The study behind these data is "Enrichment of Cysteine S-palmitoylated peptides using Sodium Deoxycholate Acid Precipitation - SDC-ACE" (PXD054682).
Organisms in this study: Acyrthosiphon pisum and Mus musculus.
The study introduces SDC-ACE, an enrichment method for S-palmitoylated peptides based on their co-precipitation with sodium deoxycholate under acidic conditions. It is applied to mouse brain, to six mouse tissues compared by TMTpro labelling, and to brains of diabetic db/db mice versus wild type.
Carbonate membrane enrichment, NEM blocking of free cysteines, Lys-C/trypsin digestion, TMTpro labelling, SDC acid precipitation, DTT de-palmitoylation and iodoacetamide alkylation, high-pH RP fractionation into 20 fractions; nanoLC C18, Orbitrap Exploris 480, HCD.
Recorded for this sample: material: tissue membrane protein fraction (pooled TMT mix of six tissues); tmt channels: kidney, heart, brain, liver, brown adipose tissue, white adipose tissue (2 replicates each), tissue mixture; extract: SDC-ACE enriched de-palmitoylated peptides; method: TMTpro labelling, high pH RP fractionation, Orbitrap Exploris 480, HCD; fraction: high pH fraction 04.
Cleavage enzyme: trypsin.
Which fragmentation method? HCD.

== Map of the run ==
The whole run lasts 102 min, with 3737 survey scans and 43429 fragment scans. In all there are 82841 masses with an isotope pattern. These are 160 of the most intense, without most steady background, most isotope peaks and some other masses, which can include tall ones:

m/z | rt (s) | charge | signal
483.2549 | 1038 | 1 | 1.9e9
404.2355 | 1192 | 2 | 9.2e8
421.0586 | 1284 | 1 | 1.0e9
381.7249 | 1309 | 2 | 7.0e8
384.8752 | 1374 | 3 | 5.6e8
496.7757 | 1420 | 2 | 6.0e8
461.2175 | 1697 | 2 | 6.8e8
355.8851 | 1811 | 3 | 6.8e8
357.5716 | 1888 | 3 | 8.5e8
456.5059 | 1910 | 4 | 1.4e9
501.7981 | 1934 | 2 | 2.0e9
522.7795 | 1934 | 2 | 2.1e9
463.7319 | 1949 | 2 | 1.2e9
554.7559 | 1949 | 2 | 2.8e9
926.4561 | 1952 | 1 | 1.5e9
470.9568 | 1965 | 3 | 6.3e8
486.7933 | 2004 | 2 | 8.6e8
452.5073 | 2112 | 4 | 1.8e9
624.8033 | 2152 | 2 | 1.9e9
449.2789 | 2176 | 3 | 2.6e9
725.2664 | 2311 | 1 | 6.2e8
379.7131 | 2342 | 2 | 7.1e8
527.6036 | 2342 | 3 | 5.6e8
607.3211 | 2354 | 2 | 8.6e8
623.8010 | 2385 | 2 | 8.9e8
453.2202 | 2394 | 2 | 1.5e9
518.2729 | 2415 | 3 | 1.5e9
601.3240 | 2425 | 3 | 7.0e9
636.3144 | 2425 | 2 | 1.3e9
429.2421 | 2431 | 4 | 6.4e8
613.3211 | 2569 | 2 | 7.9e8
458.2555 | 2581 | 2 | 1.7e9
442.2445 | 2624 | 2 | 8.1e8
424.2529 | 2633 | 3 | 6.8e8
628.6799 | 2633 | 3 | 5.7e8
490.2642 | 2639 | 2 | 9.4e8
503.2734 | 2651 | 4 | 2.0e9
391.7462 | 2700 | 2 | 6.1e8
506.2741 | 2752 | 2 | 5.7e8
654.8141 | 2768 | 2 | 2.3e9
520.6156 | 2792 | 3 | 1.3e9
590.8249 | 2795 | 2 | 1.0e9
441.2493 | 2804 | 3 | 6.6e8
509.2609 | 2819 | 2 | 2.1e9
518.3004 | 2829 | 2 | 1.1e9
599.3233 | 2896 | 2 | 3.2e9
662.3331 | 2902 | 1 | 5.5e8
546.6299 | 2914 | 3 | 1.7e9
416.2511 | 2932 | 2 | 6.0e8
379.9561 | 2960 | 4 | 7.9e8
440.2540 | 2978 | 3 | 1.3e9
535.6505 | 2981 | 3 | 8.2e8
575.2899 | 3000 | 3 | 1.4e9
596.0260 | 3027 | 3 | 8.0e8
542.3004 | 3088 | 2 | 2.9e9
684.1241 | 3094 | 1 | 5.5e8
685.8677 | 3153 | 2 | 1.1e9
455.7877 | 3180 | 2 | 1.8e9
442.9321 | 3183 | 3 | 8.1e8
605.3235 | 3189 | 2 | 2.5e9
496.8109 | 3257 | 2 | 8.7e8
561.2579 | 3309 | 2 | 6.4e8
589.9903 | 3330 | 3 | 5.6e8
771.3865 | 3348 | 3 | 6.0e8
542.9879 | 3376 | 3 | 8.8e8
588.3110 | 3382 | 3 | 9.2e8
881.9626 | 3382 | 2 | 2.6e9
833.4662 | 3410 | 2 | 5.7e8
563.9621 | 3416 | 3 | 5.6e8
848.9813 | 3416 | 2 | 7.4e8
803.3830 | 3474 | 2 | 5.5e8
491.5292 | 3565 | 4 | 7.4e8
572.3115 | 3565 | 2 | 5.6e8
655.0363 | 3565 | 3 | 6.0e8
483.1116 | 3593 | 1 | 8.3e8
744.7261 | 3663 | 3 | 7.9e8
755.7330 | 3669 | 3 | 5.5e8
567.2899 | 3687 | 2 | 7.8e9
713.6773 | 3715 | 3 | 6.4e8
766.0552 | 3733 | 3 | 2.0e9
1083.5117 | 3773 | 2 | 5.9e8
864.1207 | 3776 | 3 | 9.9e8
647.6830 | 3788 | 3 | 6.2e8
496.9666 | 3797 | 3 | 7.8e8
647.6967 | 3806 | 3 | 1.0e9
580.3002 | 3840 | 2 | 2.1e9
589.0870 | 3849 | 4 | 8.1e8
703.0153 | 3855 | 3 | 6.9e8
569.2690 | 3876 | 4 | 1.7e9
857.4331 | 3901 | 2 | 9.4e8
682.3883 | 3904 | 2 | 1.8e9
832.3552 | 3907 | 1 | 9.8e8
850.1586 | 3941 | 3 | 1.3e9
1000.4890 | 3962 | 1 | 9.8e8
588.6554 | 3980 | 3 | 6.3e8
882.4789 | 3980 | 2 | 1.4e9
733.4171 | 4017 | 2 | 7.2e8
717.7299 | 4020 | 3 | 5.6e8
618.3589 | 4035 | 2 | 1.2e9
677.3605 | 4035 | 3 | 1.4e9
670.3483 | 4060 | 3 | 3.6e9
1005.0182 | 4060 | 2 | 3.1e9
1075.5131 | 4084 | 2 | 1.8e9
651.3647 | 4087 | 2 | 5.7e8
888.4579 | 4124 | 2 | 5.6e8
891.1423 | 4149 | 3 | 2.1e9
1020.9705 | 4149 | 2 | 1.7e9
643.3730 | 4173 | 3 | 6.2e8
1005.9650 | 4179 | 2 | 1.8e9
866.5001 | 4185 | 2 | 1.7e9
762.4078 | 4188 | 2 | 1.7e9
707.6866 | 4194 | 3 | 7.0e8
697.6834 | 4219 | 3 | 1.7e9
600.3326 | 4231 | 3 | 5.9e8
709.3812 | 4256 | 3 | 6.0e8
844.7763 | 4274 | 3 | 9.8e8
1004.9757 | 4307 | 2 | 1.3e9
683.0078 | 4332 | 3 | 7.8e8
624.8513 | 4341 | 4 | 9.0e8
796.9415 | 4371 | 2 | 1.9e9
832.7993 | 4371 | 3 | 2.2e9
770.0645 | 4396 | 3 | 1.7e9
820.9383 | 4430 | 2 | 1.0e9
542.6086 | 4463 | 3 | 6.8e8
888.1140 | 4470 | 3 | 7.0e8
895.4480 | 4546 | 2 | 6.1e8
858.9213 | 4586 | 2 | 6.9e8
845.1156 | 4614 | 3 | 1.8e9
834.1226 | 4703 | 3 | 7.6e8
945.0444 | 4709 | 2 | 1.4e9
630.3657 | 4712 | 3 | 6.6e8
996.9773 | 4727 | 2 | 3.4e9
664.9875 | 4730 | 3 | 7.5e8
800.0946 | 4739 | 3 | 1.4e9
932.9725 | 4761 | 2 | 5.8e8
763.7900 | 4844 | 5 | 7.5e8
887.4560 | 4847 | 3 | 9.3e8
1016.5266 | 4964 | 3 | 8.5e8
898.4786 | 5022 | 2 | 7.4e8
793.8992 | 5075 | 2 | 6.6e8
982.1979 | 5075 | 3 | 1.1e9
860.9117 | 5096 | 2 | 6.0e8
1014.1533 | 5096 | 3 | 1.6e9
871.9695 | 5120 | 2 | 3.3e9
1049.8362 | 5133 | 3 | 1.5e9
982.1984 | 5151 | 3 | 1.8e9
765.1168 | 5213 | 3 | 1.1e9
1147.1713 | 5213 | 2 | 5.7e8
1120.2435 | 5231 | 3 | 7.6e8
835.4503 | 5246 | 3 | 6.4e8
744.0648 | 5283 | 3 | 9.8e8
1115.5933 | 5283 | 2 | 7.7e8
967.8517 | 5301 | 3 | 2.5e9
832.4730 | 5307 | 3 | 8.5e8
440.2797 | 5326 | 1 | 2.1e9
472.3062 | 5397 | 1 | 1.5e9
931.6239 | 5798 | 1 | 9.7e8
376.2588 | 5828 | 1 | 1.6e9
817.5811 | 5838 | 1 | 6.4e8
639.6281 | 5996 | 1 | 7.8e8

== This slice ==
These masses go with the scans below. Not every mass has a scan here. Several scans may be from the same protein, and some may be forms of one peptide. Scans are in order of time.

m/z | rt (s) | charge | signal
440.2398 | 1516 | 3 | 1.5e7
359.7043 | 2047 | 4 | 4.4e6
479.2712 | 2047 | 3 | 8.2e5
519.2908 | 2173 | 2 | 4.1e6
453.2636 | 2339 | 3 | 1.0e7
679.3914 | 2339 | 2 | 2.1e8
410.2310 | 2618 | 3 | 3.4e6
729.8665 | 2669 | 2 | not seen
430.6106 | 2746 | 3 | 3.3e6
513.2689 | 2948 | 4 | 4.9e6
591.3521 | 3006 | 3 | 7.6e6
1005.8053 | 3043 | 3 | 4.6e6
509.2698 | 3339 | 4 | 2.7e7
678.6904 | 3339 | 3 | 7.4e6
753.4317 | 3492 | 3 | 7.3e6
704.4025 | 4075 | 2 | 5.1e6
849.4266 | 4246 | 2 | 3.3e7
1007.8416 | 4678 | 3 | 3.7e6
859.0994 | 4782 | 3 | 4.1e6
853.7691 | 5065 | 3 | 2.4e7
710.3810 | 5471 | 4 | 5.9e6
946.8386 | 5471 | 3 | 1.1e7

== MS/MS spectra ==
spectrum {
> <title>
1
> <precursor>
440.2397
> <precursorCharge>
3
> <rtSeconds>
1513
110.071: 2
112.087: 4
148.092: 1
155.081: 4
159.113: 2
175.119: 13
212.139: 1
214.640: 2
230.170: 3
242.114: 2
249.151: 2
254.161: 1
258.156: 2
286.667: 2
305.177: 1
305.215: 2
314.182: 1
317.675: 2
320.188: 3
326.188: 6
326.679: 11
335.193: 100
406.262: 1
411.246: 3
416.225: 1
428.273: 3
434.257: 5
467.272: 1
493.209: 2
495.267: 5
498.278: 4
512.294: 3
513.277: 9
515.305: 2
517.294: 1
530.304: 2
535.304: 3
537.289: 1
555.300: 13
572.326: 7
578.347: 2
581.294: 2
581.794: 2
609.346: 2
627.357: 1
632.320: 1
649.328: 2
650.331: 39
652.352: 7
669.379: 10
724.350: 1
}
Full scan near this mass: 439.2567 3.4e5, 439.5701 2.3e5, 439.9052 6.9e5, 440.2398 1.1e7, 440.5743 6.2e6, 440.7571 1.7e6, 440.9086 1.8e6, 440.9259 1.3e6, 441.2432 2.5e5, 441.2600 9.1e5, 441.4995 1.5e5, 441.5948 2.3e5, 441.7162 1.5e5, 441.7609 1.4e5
Peak identities: {"175.119": "y1+ +R", "428.273": "y3+ +PR", "214.640": "y3++", "515.305": "y4+ +S", "258.156": "y4++", "572.326": "y5+ +G", "286.667": "y5++", "669.379": "y6+ +P", "335.193": "y6++", "434.257": "b1+ +(tmtpro)-E", "535.304": "b2+ +T", "650.331": "b3+ +D", "411.246": "y3-NH3+", "498.278": "y4-NH3+", "249.151": "y4-H2O++", "555.300": "y5-NH3+", "652.352": "y6-NH3+", "326.188": "y6-H2O++", "326.679": "y6-NH3++", "517.294": "b2-H2O+", "632.320": "b3-H2O+", "406.262": "a1+", "155.081": "int(PG)", "242.114": "int(PGS)", "254.161": "int(PR)", "495.267": "int(PGSPR)", "112.087": "imm(R-NH3)", "305.215": "intact tag"}
Proposed peptide: (tmtpro)-ETDPGSPRR
Assignment confidence: 99%
Next best: -

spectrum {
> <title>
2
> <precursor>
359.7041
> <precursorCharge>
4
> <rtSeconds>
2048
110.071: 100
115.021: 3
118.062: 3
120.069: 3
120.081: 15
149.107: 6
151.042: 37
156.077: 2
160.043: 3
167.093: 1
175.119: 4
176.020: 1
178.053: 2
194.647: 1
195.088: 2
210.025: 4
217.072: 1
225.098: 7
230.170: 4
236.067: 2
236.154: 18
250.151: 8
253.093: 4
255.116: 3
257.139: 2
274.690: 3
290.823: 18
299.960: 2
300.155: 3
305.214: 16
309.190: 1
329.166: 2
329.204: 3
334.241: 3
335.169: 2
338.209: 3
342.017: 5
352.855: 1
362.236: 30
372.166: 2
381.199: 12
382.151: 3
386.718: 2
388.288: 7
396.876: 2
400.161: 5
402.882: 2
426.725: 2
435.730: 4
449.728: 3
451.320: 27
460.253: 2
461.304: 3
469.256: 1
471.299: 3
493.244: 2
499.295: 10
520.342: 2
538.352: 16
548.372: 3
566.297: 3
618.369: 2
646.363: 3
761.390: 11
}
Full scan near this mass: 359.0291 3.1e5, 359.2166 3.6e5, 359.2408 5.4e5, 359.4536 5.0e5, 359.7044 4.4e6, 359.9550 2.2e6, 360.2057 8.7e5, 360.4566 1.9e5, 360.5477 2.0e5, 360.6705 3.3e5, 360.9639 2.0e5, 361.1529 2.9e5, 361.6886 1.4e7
Peak identities: {"451.320": "y1+ +K(tmtpro)", "538.352": "y2+ +S", "338.209": "y3++ +H", "469.256": "y5++ +FD", "362.236": "b1+ +(tmtpro)-G", "499.295": "b2+ +H", "250.151": "b2++", "646.363": "b3+ +F", "761.390": "b4+ +D", "381.199": "b4++", "449.728": "b5++ +H", "300.155": "b5+++", "493.244": "b6++ +S", "329.166": "b6+++", "520.342": "y2-H2O+", "329.204": "y3-H2O++", "386.718": "y4-H2O++", "460.253": "y5-H2O++", "334.241": "a1+", "471.299": "a2+", "618.369": "a3+", "225.098": "int(HS)", "253.093": "int(DH)", "400.161": "int(HFD)", "110.071": "imm(H)", "120.081": "imm(F)", "305.214": "intact tag"}
Proposed peptide: (tmtpro)-GHFDHSK(tmtpro)
Assignment confidence: 99%
Next best: -

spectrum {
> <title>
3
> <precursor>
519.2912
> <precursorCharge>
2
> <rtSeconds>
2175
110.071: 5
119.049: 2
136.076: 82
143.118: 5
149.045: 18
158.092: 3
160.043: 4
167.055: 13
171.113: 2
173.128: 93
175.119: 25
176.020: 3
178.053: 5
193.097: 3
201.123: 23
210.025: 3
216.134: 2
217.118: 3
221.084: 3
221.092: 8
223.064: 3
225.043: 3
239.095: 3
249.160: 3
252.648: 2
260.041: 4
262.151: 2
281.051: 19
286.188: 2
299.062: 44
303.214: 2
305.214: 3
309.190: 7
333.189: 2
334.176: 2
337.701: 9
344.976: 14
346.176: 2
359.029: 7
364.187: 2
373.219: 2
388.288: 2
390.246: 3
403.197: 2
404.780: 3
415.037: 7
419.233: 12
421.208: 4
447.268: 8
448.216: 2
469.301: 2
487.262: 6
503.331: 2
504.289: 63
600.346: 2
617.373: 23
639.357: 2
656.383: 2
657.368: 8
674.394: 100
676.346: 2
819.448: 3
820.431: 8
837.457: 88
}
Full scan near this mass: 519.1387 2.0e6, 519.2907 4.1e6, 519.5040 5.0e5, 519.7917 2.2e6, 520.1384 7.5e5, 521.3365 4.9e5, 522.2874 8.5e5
Peak identities: no assignments
Proposed peptide: unidentified

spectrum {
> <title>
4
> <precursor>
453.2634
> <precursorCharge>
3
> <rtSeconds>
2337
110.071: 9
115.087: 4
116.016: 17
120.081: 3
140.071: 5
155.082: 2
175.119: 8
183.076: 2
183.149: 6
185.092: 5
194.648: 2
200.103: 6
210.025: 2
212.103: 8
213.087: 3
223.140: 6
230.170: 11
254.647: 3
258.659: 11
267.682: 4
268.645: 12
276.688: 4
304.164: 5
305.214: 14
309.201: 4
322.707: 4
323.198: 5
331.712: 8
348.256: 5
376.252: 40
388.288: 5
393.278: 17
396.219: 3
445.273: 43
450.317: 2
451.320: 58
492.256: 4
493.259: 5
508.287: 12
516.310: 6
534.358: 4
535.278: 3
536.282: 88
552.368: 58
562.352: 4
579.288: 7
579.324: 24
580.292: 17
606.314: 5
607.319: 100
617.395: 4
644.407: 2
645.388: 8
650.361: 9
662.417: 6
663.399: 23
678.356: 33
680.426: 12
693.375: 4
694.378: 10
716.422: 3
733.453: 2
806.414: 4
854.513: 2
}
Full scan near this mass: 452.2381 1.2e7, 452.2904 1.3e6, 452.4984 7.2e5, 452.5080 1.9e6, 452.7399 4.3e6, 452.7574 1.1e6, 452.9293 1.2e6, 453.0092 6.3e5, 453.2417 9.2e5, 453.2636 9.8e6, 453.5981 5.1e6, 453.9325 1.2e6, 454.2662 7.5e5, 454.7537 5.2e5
Peak identities: {"451.320": "y1+ +K(tmtpro)", "552.368": "y2+ +T", "276.688": "y2++", "680.426": "y3+ +Q", "376.252": "b1+ +(tmtpro)-A", "536.282": "b2+ +C(cam)", "607.319": "b3+ +A", "678.356": "b4+ +A", "806.414": "b5+ +Q", "534.358": "y2-H2O+", "267.682": "y2-H2O++", "662.417": "y3-H2O+", "663.399": "y3-NH3+", "331.712": "y3-H2O++", "733.453": "y4-H2O+", "348.256": "a1+", "508.287": "a2+", "579.324": "a3+", "650.361": "a4+", "200.103": "int(AQ)", "305.214": "intact tag"}
Proposed peptide: (tmtpro)-AC(cam)AAQTK(tmtpro)
Assignment confidence: 99%
Next best: -

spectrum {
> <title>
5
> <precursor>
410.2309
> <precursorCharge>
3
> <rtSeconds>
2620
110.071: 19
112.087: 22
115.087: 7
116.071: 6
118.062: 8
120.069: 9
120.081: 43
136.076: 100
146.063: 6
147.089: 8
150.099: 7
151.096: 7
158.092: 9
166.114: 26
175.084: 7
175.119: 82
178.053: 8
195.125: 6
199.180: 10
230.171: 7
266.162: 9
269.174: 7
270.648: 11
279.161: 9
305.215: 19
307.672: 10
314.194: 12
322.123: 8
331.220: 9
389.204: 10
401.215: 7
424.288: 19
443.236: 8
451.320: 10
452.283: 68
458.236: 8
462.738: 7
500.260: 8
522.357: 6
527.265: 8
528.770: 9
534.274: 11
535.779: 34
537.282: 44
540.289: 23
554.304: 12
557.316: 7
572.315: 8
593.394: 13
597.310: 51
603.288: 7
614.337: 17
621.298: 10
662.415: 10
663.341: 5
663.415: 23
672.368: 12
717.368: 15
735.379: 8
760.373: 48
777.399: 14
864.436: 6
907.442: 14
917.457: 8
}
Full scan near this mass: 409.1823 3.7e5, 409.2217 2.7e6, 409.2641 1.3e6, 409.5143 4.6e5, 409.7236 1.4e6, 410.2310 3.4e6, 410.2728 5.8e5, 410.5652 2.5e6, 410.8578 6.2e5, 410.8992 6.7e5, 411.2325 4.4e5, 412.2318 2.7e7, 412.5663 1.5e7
Peak identities: {"175.119": "y1+ +R", "331.220": "y2+ +R", "166.114": "y2++", "557.316": "y4+ +PE", "279.161": "y4++", "614.337": "y5+ +G", "307.672": "y5++", "777.399": "y6+ +Y", "389.204": "y6++", "452.283": "b1+ +(tmtpro)-F", "672.368": "b3+ +YG", "158.092": "y1-NH3+", "314.194": "y2-NH3+", "443.236": "y3-NH3+", "540.289": "y4-NH3+", "270.648": "y4-NH3++", "597.310": "y5-NH3+", "760.373": "y6-NH3+", "424.288": "a1+", "112.087": "imm(R-NH3)", "120.081": "imm(F)", "136.076": "imm(Y)", "305.215": "intact tag"}
Proposed peptide: (tmtpro)-FYGPERR
Assignment confidence: 98%
Next best: -

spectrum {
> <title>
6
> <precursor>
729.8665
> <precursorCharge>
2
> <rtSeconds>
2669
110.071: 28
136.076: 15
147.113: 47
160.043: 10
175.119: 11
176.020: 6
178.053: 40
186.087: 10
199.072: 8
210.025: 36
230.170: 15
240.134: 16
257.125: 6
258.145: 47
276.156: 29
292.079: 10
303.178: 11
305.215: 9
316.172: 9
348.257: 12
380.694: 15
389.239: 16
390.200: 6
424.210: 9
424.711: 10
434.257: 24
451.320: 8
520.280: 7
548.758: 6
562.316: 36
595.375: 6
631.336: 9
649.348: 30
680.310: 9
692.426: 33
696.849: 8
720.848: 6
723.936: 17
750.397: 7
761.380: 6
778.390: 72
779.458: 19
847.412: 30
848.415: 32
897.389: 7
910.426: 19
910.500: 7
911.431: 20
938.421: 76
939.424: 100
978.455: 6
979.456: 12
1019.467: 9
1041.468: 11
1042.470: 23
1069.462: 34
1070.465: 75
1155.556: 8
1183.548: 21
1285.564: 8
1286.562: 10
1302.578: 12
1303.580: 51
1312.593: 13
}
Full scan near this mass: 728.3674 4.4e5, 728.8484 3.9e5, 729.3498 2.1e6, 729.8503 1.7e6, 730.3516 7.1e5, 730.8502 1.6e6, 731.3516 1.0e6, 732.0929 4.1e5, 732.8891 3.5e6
Peak identities: {"451.320": "y1+ +K(tmtpro)", "595.375": "y3+ +SG", "692.426": "y4+ +P", "779.458": "y5+ +S", "910.500": "y6+ +M", "186.087": "b2+ +AN", "257.125": "b3+ +A", "136.076": "imm(Y)", "305.215": "intact tag"}
Proposed peptide: ANAEYMSPSGK(tmtpro)
Assignment confidence: 90%
Next best: -

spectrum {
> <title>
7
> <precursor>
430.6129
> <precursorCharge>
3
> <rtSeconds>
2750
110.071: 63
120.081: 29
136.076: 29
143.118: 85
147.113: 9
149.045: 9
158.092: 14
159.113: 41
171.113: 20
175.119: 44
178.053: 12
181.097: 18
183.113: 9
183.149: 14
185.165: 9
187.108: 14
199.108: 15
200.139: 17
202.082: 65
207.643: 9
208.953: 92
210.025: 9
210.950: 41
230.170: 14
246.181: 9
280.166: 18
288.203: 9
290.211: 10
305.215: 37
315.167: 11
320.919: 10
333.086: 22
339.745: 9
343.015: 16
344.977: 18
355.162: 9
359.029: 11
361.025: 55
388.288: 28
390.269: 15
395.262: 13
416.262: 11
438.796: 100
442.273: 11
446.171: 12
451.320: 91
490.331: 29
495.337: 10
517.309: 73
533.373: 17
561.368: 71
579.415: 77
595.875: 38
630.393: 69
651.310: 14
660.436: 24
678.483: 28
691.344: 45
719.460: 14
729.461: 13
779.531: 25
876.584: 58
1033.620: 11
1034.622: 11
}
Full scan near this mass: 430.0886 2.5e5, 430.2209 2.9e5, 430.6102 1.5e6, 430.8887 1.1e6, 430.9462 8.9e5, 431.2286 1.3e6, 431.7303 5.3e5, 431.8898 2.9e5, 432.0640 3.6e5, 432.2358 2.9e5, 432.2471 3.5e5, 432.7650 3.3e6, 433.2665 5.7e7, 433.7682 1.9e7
Peak identities: {"175.119": "y1+ +R", "288.203": "y2+ +I", "416.262": "y3+ +Q", "517.309": "y4+ +T", "630.393": "y5+ +I", "729.461": "y6+ +V", "490.331": "b2+ +K(tmtpro)G", "561.368": "b3+ +A", "660.436": "b4+ +V", "158.092": "y1-NH3+", "533.373": "a3+", "305.215": "intact tag"}
Proposed peptide: K(tmtpro)GAVITQIR
Assignment confidence: 95%
Next best: -

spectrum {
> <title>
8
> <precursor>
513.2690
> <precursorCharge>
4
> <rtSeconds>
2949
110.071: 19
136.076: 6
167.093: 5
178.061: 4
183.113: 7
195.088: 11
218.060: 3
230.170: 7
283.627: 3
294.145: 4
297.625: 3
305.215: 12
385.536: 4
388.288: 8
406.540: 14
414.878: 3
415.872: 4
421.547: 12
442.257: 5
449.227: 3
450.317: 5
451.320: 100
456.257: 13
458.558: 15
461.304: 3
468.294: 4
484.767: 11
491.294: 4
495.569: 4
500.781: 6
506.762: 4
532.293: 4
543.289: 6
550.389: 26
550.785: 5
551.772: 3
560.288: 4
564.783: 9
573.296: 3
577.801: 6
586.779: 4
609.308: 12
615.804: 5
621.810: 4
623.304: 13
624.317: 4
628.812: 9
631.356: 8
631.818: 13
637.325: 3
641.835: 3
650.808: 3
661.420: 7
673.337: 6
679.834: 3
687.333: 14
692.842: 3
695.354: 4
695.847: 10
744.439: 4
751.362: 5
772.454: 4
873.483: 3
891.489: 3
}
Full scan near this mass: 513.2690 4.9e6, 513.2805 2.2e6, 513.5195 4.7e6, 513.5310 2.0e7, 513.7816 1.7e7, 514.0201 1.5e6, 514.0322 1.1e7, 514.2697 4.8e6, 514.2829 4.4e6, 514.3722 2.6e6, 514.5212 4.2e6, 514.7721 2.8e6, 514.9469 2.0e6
Peak identities: {"532.293": "y4+", "695.354": "y5+ +Y", "195.088": "b2+ +GH", "297.625": "b5++ +FDH", "621.810": "b8++ +SK(tmtpro)E", "414.878": "b8+++", "468.294": "y4-CH4SO+", "631.356": "y5-CH4SO+", "744.439": "y6-CH4SO+", "873.483": "y7-CH4SO+", "167.093": "a2+", "110.071": "imm(H)", "136.076": "imm(Y)", "305.215": "intact tag"}
Proposed peptide: GHFDHSK(tmtpro)ELYIM(ox)PR
Assignment confidence: 45%
Next best: -

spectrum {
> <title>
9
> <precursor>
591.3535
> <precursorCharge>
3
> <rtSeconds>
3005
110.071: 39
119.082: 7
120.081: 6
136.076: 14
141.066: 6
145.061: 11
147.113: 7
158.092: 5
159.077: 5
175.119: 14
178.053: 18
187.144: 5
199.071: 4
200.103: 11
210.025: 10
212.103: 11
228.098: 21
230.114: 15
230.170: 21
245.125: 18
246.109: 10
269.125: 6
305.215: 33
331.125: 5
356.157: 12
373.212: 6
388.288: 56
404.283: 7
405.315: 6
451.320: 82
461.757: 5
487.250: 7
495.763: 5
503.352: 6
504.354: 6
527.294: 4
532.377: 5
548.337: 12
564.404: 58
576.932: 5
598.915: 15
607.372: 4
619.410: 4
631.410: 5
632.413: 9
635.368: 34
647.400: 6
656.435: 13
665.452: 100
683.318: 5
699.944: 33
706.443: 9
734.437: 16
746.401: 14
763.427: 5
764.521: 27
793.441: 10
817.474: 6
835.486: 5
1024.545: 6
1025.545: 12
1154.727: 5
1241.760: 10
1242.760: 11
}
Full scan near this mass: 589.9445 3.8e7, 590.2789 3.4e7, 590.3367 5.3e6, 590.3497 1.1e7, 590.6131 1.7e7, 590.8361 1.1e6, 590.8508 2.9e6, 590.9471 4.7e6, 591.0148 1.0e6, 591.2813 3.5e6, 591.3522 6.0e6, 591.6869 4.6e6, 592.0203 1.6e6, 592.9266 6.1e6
Peak identities: {"451.320": "y1+ +K(tmtpro)", "564.404": "y2+ +L", "665.452": "y3+ +T", "764.521": "y4+ +V", "598.915": "y5++ +K(tmtpro)", "656.435": "y6++ +D", "699.944": "y7++ +S", "145.061": "b2+ +SG", "246.109": "b3+ +T", "228.098": "b3-H2O+", "356.157": "b4-H2O+", "495.763": "b7-H2O++", "141.066": "int(GT-H2O)", "159.077": "int(GT)", "212.103": "int(TQ-H2O)", "230.114": "int(TQ)", "331.125": "int(QSD)", "532.377": "int(K(tmtpro)V)", "548.337": "int(DK(tmtpro))", "635.368": "int(SDK(tmtpro))", "647.400": "int(DK(tmtpro)V)", "734.437": "int(SDK(tmtpro)V)", "763.427": "int(QSDK(tmtpro))", "305.215": "intact tag"}
Proposed peptide: SGTQSDK(tmtpro)VTLK(tmtpro)
Assignment confidence: 99%
Next best: -

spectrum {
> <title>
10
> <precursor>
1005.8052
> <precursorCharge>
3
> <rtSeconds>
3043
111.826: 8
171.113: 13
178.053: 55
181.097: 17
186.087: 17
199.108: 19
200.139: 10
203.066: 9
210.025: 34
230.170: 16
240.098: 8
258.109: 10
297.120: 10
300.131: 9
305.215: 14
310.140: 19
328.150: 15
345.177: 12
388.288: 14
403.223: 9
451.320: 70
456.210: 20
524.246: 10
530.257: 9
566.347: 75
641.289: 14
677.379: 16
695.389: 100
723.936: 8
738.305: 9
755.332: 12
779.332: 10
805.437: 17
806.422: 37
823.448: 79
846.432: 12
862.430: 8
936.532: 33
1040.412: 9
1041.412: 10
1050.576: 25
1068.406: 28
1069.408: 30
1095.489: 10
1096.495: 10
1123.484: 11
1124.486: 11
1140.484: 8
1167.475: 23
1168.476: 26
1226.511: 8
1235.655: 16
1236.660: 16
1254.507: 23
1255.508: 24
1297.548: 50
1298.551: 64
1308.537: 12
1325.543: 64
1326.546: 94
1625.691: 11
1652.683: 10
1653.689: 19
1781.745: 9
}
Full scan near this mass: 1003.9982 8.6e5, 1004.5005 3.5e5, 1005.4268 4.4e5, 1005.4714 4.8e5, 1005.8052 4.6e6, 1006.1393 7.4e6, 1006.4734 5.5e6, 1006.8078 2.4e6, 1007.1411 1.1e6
Peak identities: {"451.320": "y1+ +K(tmtpro)", "566.347": "y2+ +D", "695.389": "y3+ +E", "823.448": "y4+ +Q", "936.532": "y5+ +L", "1050.576": "y6+ +N", "1235.655": "y8+ +GQ", "203.066": "b2+ +SD", "779.332": "b7+", "1068.406": "b9+ +C(cam)E", "1167.475": "b10+ +V", "1254.507": "b11+ +S", "1325.543": "b12+ +A", "1652.683": "b15+ +PTE", "677.379": "y3-H2O+", "805.437": "y4-H2O+", "806.422": "y4-NH3+", "403.223": "y4-H2O++", "1040.412": "a9+", "1226.511": "a11+", "1297.548": "a12+", "171.113": "int(PT-CO)", "181.097": "int(PT-H2O)", "186.087": "int(QG)", "199.108": "int(PT)", "240.098": "int(EQ-H2O)", "258.109": "int(EQ)", "300.131": "int(GQN)", "310.140": "int(PTE-H2O)", "328.150": "int(PTE)", "456.210": "int(PTEQ)", "641.289": "int(PTEQGQ)", "305.215": "intact tag", "1041.412": "a9+ isotope", "1069.408": "b9+ isotope", "1168.476": "b10+ isotope", "1236.660": "y8+ isotope", "1255.508": "b11+ isotope", "1298.551": "a12+ isotope", "1326.546": "b12+ isotope", "1653.689": "b15+ isotope"}
Proposed peptide: SDAGEYRC(cam)EVSAPTEQGQNLQEDK(tmtpro)
Assignment confidence: 99%
Next best: -

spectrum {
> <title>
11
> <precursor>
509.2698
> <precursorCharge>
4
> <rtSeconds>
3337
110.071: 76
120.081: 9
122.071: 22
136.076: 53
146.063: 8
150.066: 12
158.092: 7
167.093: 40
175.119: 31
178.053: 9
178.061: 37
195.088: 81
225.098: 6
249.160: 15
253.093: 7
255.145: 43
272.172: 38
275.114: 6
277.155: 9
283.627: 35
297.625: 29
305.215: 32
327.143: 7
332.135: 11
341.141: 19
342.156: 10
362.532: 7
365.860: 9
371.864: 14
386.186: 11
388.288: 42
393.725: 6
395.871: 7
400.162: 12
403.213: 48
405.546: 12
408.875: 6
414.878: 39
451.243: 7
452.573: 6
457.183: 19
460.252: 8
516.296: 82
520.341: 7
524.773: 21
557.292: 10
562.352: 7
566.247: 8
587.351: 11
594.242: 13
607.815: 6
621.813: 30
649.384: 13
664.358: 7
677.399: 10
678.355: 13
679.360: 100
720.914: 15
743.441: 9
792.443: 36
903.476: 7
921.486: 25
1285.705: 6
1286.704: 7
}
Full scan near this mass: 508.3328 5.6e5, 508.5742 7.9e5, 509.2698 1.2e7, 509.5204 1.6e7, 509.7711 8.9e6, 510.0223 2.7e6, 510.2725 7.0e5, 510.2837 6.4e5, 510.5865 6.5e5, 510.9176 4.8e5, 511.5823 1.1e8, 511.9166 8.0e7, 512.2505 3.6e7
Peak identities: {"175.119": "y1+ +R", "272.172": "y2+ +P", "403.213": "y3+ +M", "516.296": "y4+ +I", "679.360": "y5+ +Y", "792.443": "y6+ +L", "921.486": "y7+ +E", "677.399": "y8++ +K(tmtpro)", "720.914": "y9++ +S", "195.088": "b2+ +GH", "342.156": "b3+ +F", "457.183": "b4+ +D", "594.242": "b5+ +H", "297.625": "b5++", "341.141": "b6++ +S", "557.292": "b7++ +K(tmtpro)", "371.864": "b7+++", "621.813": "b8++ +E", "414.878": "b8+++", "678.355": "b9++ +L", "452.573": "b9+++", "158.092": "y1-NH3+", "255.145": "y2-NH3+", "386.186": "y3-NH3+", "903.476": "y7-H2O+", "332.135": "b6-H2O++", "167.093": "a2+", "566.247": "a5+", "225.098": "int(HS)", "249.160": "int(LY-CO)", "253.093": "int(DH)", "277.155": "int(LY)", "400.162": "int(HFD)", "520.341": "int(SK(tmtpro))", "562.352": "int(K(tmtpro)E)", "649.384": "int(SK(tmtpro)E)", "110.071": "imm(H)", "120.081": "imm(F)", "136.076": "imm(Y)", "305.215": "intact tag"}
Proposed peptide: GHFDHSK(tmtpro)ELYIMPR
Assignment confidence: 99%
Next best: -

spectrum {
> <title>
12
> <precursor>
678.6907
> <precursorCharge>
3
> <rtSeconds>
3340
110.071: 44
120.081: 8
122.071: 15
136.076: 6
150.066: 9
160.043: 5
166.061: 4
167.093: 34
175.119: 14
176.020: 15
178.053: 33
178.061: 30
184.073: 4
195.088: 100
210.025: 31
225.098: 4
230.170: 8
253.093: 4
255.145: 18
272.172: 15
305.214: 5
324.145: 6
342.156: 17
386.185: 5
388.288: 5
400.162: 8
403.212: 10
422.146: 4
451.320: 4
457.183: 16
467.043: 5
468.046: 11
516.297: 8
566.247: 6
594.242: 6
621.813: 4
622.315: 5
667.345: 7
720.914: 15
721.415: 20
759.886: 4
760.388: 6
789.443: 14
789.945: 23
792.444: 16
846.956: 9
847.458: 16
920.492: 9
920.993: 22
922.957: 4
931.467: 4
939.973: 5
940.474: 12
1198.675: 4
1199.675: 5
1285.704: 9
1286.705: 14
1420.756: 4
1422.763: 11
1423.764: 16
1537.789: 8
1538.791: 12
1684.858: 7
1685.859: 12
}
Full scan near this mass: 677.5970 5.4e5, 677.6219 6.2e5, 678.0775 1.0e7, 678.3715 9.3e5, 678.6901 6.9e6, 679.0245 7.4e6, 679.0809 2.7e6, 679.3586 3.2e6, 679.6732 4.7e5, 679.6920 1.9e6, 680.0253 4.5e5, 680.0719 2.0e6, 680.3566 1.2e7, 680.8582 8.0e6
The same neutral mass as scan 11, in a different charge state and at about the same time. The peaks in common include that scan's b5+, b8++, y1+, y2+, y3+, y4+, y6+ and y9++.
Peak identities: {"175.119": "y1+ +R", "272.172": "y2+ +P", "403.212": "y3+ +M", "516.297": "y4+ +I", "792.444": "y6+ +LY", "720.914": "y9++ +SK(tmtpro)E", "789.443": "y10++ +H", "846.956": "y11++ +D", "920.492": "y12++ +F", "195.088": "b2+ +GH", "342.156": "b3+ +F", "457.183": "b4+ +D", "594.242": "b5+ +H", "621.813": "b8++ +SK(tmtpro)E", "759.886": "b10++ +LY", "255.145": "y2-NH3+", "386.185": "y3-NH3+", "324.145": "b3-H2O+", "167.093": "a2+", "566.247": "a5+", "225.098": "int(HS)", "253.093": "int(DH)", "400.162": "int(HFD)", "110.071": "imm(H)", "120.081": "imm(F)", "136.076": "imm(Y)", "305.214": "intact tag", "622.315": "b8++ isotope", "721.415": "y9++ isotope", "760.388": "b10++ isotope", "789.945": "y10++ isotope", "847.458": "y11++ isotope"}
Proposed peptide: GHFDHSK(tmtpro)ELYIMPR
Assignment confidence: 99%
Next best: -

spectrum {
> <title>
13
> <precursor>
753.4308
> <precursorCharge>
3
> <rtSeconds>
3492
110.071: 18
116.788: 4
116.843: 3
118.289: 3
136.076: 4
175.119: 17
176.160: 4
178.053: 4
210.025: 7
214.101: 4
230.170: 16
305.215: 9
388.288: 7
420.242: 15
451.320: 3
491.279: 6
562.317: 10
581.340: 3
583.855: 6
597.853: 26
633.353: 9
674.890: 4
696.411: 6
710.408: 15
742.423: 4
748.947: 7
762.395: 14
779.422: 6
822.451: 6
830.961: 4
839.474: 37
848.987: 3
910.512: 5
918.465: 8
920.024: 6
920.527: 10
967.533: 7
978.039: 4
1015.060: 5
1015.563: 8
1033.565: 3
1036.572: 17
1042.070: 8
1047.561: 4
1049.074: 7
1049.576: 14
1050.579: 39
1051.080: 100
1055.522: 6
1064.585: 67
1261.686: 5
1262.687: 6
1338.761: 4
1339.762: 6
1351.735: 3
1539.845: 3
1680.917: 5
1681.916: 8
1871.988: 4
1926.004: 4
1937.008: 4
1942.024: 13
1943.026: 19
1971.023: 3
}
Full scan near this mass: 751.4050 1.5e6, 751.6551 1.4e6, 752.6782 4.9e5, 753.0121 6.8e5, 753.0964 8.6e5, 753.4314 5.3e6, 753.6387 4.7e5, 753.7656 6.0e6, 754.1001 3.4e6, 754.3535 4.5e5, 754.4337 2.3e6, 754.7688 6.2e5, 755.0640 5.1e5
Peak identities: {"175.119": "y1+ +R", "742.423": "y7+", "839.474": "y8+ +P", "910.512": "y9+ +A", "967.533": "y10+ +G", "1064.585": "y11+ +P", "748.947": "y12++ +K(tmtpro)", "848.987": "y14++ +AE", "920.024": "y16++ +AA", "420.242": "b1+ +(tmtpro)-D", "491.279": "b2+ +A", "562.317": "b3+ +A", "633.353": "b4+ +A", "762.395": "b5+ +E", "597.853": "b6++ +K(tmtpro)", "674.890": "b8++ +PG", "710.408": "b9++ +A", "830.961": "b12++ +PGS", "581.340": "y5-NH3+", "822.451": "y8-NH3+", "1047.561": "y11-NH3+", "305.215": "intact tag", "920.527": "y16++ isotope"}
Proposed peptide: (tmtpro)-DAAAEK(tmtpro)PGAPGSPLNVR
Assignment confidence: 99%
Next best: -

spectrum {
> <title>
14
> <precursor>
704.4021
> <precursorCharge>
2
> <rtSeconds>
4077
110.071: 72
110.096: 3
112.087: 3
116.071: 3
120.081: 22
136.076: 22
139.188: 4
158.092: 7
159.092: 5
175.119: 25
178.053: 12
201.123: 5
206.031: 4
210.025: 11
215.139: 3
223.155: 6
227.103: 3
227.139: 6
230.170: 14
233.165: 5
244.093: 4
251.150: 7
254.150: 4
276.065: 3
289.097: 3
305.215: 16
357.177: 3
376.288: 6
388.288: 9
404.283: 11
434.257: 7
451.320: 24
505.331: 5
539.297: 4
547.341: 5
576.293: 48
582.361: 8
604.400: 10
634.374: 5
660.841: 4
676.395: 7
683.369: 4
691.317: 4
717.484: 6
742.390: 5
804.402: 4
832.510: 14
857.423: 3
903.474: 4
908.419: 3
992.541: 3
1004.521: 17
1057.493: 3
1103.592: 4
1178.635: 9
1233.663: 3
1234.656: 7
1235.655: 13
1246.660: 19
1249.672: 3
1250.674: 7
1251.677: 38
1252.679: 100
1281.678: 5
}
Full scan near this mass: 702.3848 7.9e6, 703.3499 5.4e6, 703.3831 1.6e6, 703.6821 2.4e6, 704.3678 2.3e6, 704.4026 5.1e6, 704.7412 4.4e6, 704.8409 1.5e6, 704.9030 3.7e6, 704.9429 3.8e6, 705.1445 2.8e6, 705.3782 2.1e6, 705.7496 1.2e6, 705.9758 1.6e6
Peak identities: {"175.119": "y1+ +R", "576.293": "y4+ +C(cam)QL", "691.317": "y5+ +D", "804.402": "y6+ +L", "903.474": "y7+ +V", "1004.521": "y8+ +T", "404.283": "b1+ +(tmtpro)-V", "505.331": "b2+ +T", "604.400": "b3+ +V", "717.484": "b4+ +L", "832.510": "b5+ +D", "992.541": "b6+ +C(cam)", "158.092": "y1-NH3+", "376.288": "a1+", "112.087": "imm(R-NH3)", "305.215": "intact tag"}
Proposed peptide: (tmtpro)-VTVLDC(cam)QLR
Assignment confidence: 99%
Next best: -

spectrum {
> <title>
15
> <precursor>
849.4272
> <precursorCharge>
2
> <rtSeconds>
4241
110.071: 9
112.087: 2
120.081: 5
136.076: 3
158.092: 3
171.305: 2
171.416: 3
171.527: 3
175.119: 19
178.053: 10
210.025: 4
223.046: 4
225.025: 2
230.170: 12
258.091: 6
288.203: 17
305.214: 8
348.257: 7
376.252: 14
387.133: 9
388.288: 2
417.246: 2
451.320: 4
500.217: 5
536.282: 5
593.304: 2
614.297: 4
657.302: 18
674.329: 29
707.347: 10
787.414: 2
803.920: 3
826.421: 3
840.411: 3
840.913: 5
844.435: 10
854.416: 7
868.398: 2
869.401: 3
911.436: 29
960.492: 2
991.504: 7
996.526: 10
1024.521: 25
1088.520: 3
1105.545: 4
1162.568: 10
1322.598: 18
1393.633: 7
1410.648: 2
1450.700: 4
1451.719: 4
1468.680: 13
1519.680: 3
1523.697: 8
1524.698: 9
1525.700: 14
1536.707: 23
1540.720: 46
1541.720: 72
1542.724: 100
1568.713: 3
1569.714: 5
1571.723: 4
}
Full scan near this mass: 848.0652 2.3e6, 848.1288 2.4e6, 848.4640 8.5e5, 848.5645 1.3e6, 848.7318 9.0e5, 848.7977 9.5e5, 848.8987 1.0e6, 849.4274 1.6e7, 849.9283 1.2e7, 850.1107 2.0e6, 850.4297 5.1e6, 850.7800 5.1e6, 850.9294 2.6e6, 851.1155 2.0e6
Peak identities: {"175.119": "y1+ +R", "288.203": "y2+ +L", "417.246": "y3+ +E", "674.329": "y5+ +PC(cam)", "787.414": "y6+ +I", "844.435": "y7+ +G", "991.504": "y8+ +F", "1105.545": "y9+ +N", "1162.568": "y10+ +G", "1322.598": "y11+ +C(cam)", "376.252": "b1+ +(tmtpro)-A", "536.282": "b2+ +C(cam)", "593.304": "b3+ +G", "707.347": "b4+ +N", "854.416": "b5+ +F", "911.436": "b6+ +G", "1024.521": "b7+ +I", "1410.648": "b10+ +PC(cam)E", "158.092": "y1-NH3+", "657.302": "y5-NH3+", "826.421": "y7-H2O+", "1088.520": "y9-NH3+", "348.257": "a1+", "996.526": "a7+", "840.913": "prec-NH3++", "387.133": "int(PC(cam)E)", "500.217": "int(IPC(cam)E)", "112.087": "imm(R-NH3)", "120.081": "imm(F)", "305.214": "intact tag"}
Proposed peptide: (tmtpro)-AC(cam)GNFGIPC(cam)ELR
Assignment confidence: 99%
Next best: -

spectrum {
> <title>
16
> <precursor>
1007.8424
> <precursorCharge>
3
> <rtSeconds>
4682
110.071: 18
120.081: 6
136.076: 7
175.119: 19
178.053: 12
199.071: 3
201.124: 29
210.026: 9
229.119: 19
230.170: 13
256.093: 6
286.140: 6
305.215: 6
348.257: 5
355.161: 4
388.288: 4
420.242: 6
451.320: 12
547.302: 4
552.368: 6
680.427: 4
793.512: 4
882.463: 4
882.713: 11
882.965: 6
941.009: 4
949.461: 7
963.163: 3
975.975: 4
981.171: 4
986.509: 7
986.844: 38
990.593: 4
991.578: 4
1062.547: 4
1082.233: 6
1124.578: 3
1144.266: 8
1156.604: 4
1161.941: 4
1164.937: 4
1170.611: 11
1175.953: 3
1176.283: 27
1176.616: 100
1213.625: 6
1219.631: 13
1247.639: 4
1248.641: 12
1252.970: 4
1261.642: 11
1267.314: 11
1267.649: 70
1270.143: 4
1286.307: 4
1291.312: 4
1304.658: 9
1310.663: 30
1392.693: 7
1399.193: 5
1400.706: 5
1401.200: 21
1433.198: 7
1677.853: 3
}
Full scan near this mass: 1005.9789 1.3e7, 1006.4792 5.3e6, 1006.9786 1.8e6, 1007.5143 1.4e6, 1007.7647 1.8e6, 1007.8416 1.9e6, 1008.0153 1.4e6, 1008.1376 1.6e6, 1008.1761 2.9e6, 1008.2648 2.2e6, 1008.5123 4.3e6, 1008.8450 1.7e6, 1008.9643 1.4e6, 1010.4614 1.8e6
Peak identities: {"175.119": "y1+ +R", "547.302": "y4+ +IMQ", "949.461": "y7+ +C(cam)LE", "1062.547": "y8+ +I", "420.242": "b1+ +(tmtpro)-D", "986.509": "prec-CH4SO+++", "120.081": "imm(F)", "305.215": "intact tag"}
Proposed peptide: (tmtpro)-DM(ox)NQFGEGEQAK(tmtpro)IC(cam)LEIMQR
Assignment confidence: 70%
Next best: -

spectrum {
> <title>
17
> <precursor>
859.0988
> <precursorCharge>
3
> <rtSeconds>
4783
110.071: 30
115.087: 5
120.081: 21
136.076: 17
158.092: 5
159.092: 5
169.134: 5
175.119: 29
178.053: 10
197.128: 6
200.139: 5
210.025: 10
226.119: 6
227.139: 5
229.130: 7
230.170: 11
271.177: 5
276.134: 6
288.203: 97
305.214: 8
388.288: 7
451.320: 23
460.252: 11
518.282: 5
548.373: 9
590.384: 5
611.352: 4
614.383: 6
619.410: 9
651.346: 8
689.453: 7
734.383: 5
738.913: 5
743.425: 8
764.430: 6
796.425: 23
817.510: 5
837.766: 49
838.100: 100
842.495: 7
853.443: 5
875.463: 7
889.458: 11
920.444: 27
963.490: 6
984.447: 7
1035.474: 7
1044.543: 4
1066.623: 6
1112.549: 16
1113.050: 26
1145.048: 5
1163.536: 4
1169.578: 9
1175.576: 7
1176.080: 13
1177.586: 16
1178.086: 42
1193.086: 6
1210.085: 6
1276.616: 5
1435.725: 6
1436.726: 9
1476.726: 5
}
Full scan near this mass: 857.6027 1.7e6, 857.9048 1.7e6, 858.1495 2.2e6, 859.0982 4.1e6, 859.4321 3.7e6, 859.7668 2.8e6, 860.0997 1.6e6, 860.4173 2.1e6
Peak identities: {"175.119": "y1+ +R", "288.203": "y2+ +L", "984.447": "y8+", "651.346": "b3+ +(tmtpro)-C(cam)SV", "764.430": "b4+ +I", "518.282": "b6++ +RD", "738.913": "b10++", "796.425": "b11++ +D", "889.458": "b13++ +GE", "158.092": "y1-NH3+", "271.177": "y2-NH3+", "734.383": "y6-CH4SO+", "920.444": "y8-CH4SO+", "1035.474": "y9-CH4SO+", "1163.536": "y10-CH4SO+", "1276.616": "y11-CH4SO+", "1476.726": "y13-CH4SO+", "837.766": "prec-CH4SO+++", "120.081": "imm(F)", "305.214": "intact tag", "838.100": "prec-CH4SO+++ isotope"}
Proposed peptide: (tmtpro)-C(cam)SVIRDSLLQDGEFTM(ox)DLR
Assignment confidence: 90%
Next best: -

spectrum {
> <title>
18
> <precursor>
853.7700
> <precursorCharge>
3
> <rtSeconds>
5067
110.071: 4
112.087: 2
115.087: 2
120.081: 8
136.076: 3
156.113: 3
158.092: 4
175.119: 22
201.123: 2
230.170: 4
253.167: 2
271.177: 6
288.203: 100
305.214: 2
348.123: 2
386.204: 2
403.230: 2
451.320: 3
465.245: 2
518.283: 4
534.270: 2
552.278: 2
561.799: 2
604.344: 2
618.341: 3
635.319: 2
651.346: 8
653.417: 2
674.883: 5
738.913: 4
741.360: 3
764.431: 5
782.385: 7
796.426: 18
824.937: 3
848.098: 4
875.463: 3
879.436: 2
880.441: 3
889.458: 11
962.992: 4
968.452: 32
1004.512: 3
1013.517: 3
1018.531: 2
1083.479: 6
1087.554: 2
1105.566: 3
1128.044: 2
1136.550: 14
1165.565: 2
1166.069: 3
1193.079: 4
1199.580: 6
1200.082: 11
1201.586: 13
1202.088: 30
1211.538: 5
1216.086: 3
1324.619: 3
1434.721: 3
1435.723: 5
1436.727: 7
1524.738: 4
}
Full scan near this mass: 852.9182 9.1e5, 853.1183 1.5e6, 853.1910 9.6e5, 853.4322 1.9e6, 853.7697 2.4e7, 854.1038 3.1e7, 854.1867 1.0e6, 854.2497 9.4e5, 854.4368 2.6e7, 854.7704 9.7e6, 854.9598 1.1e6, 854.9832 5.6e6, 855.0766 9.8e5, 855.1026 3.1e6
Against scan 17, the neutral mass is about 15.99 Da lighter. Recurring here: scan 17's b3+, b4+, b6++, b10++, b11++, b13++, y1+ and y2+. Shifted by that mass: that scan's y8+ to 968.452.
Peak identities: {"175.119": "y1+ +R", "288.203": "y2+ +L", "403.230": "y3+ +D", "534.270": "y4+ +M", "635.319": "y5+ +T", "782.385": "y6+ +F", "968.452": "y8+ +GE", "1083.479": "y9+ +D", "1211.538": "y10+ +Q", "1324.619": "y11+ +L", "1524.738": "y13+ +SL", "1004.512": "y17++", "465.245": "b1+ +(tmtpro)-C(cam)", "552.278": "b2+ +S", "651.346": "b3+ +V", "764.431": "b4+ +I", "518.283": "b6++ +RD", "561.799": "b7++ +S", "618.341": "b8++ +L", "674.883": "b9++ +L", "738.913": "b10++ +Q", "796.426": "b11++ +D", "824.937": "b12++ +G", "889.458": "b13++ +E", "962.992": "b14++ +F", "1013.517": "b15++ +T", "1136.550": "b17++ +MD", "158.092": "y1-NH3+", "271.177": "y2-NH3+", "386.204": "y3-NH3+", "1018.531": "b6-NH3+", "1105.566": "b7-NH3+", "1128.044": "b17-NH3++", "848.098": "prec-NH3+++", "201.123": "int(SL)", "348.123": "int(TMD)", "112.087": "imm(R-NH3)", "120.081": "imm(F)", "305.214": "intact tag"}
Proposed peptide: (tmtpro)-C(cam)SVIRDSLLQDGEFTMDLR
Assignment confidence: 99%
Next best: -

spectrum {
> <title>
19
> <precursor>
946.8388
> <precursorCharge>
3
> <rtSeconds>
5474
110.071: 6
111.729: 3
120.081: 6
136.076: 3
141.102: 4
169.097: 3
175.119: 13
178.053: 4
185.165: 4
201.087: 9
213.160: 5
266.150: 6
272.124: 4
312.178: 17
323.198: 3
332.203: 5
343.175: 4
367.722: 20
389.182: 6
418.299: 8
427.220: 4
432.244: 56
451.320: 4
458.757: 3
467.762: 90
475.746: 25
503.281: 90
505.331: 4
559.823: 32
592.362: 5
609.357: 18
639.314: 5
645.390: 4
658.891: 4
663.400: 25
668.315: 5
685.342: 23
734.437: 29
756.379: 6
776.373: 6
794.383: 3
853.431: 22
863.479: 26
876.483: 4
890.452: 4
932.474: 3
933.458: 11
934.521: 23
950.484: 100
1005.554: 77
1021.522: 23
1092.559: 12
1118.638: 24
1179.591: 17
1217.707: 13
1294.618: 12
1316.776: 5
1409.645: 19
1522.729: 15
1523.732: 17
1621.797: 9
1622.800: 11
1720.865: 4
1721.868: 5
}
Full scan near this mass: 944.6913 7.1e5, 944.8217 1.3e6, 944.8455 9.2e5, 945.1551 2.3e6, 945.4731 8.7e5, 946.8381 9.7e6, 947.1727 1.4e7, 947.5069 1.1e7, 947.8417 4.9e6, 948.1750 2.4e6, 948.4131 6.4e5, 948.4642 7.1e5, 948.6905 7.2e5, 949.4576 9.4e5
Peak identities: {"175.119": "y1+ +R", "312.178": "y2+ +H", "685.342": "y5+ +PFE", "343.175": "y5++", "756.379": "y6+ +A", "853.431": "y7+ +P", "427.220": "y7++", "950.484": "y8+ +P", "475.746": "y8++", "1021.522": "y9+ +A", "1092.559": "y10+ +A", "1179.591": "y11+ +S", "1294.618": "y12+ +D", "1409.645": "y13+ +D", "1522.729": "y14+ +L", "1621.797": "y15+ +V", "1720.865": "y16+ +V", "418.299": "b1+ +(tmtpro)-L", "505.331": "b2+ +S", "592.362": "b3+ +S", "663.400": "b4+ +A", "734.437": "b5+ +A", "863.479": "b6+ +E", "934.521": "b7+ +A", "1005.554": "b8+ +A", "1118.638": "b9+ +I", "1217.707": "b10+ +V", "1316.776": "b11+ +V", "668.315": "y5-NH3+", "932.474": "y8-H2O+", "933.458": "y8-NH3+", "645.390": "b4-H2O+", "141.102": "int(AP-CO)", "169.097": "int(AP)", "185.165": "int(IV-CO)", "201.087": "int(AE)", "213.160": "int(IV)", "266.150": "int(APP)", "272.124": "int(AAE)", "639.314": "int(PPAPFE)", "110.071": "imm(H)", "120.081": "imm(F)", "1523.732": "y14+ isotope", "1622.800": "y15+ isotope", "1721.868": "y16+ isotope"}
Proposed peptide: (tmtpro)-LSSAAEAAIVVLDDSAAPPAPFEHR
Assignment confidence: 99%
Next best: -

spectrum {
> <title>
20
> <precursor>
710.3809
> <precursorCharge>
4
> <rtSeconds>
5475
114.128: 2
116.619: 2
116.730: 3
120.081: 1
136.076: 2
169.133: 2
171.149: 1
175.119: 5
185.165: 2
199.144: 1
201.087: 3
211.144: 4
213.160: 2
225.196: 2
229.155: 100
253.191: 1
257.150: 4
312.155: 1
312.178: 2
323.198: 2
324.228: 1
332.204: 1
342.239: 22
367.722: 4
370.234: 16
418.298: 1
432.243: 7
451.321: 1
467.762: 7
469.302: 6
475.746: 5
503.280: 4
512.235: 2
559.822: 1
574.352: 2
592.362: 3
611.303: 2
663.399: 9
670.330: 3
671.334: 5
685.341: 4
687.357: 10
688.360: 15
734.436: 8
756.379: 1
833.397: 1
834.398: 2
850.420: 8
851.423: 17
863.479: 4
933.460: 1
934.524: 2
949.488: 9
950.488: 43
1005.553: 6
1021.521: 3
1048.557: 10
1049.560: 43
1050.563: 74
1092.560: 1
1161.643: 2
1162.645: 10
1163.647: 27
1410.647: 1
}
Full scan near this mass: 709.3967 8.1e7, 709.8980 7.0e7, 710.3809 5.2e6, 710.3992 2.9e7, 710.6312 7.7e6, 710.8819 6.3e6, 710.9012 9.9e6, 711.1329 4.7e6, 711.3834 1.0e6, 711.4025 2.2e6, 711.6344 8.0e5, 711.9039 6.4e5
Same neutral mass as scan 19, in a different charge state and at about the same time. The peaks in common include that scan's y1+, y2+, y5+, y6+, y8+, y8++, y9+ and y10+.
Peak identities: {"175.119": "y1+ +R", "312.178": "y2+ +H", "685.341": "y5+ +PFE", "756.379": "y6+ +A", "950.488": "y8+ +PP", "475.746": "y8++", "1021.521": "y9+ +A", "1092.560": "y10+ +A", "418.298": "b1+ +(tmtpro)-L", "592.362": "b3+ +SS", "663.399": "b4+ +A", "734.436": "b5+ +A", "863.479": "b6+ +E", "934.524": "b7+ +A", "1005.553": "b8+ +A", "933.460": "y8-NH3+", "574.352": "b3-H2O+", "120.081": "imm(F)"}
Proposed peptide: (tmtpro)-LSSAAEAAIVVLDDSAAPPAPFEHR
Assignment confidence: 99%
Next best: -

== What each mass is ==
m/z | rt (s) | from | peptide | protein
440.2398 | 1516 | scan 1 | (tmtpro)-ETDPGSPRR | Hdlbp
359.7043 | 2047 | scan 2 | (tmtpro)-GHFDHSK(tmtpro) | Surf1
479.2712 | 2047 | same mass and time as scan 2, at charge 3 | (tmtpro)-GHFDHSK(tmtpro) | Surf1
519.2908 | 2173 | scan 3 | no label | -
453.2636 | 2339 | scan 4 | (tmtpro)-AC(cam)AAQTK(tmtpro) | Psmc3
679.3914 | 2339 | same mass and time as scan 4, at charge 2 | (tmtpro)-AC(cam)AAQTK(tmtpro) | Psmc3
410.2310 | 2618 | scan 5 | (tmtpro)-FYGPERR | Prxl2a
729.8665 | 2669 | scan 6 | ANAEYMSPSGK(tmtpro) | Mtx2
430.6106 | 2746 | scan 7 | K(tmtpro)GAVITQIR | Hdlbp
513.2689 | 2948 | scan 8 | GHFDHSK(tmtpro)ELYIM(ox)PR (only a guess) | Surf1, if the peptide is right
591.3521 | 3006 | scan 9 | SGTQSDK(tmtpro)VTLK(tmtpro) | Hdlbp
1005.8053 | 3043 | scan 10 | SDAGEYRC(cam)EVSAPTEQGQNLQEDK(tmtpro) | Jam2
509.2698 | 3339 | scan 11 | GHFDHSK(tmtpro)ELYIMPR | Surf1
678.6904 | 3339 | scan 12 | GHFDHSK(tmtpro)ELYIMPR | Surf1
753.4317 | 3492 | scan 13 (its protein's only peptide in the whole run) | (tmtpro)-DAAAEK(tmtpro)PGAPGSPLNVR | Myom3 (rests on one peptide)
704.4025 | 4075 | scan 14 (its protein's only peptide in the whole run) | (tmtpro)-VTVLDC(cam)QLR | Stxbp4 (rests on one peptide)
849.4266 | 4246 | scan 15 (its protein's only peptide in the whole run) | (tmtpro)-AC(cam)GNFGIPC(cam)ELR | Paics (rests on one peptide)
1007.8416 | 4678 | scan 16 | (tmtpro)-DM(ox)NQFGEGEQAK(tmtpro)IC(cam)LEIMQR (uncertain) | Hdlbp, if the peptide is right
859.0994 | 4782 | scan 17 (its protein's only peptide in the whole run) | (tmtpro)-C(cam)SVIRDSLLQDGEFTM(ox)DLR | Pfn1 (rests on one peptide)
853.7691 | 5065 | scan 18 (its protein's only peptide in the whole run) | (tmtpro)-C(cam)SVIRDSLLQDGEFTMDLR | Pfn1 (rests on one peptide)
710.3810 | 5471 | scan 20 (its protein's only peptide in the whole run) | (tmtpro)-LSSAAEAAIVVLDDSAAPPAPFEHR | Mylk3 (rests on one peptide)
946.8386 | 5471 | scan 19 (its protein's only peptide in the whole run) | (tmtpro)-LSSAAEAAIVVLDDSAAPPAPFEHR | Mylk3 (rests on one peptide)

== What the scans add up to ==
- Scans 1, 7 and 9: 3 peptides of Vigilin (Hdlbp, Q8VDJ3). These scans cover residues 840-850, 939-947 and 1071-1079 of its 1268 residues. Scan 16 may belong here too.
- Scans 2, 11 and 12: 2 peptides of Surfeit locus protein 1 (Surf1, P09925). These scans cover residues 131-144 of its 306 residues. Scan 8 may belong here too.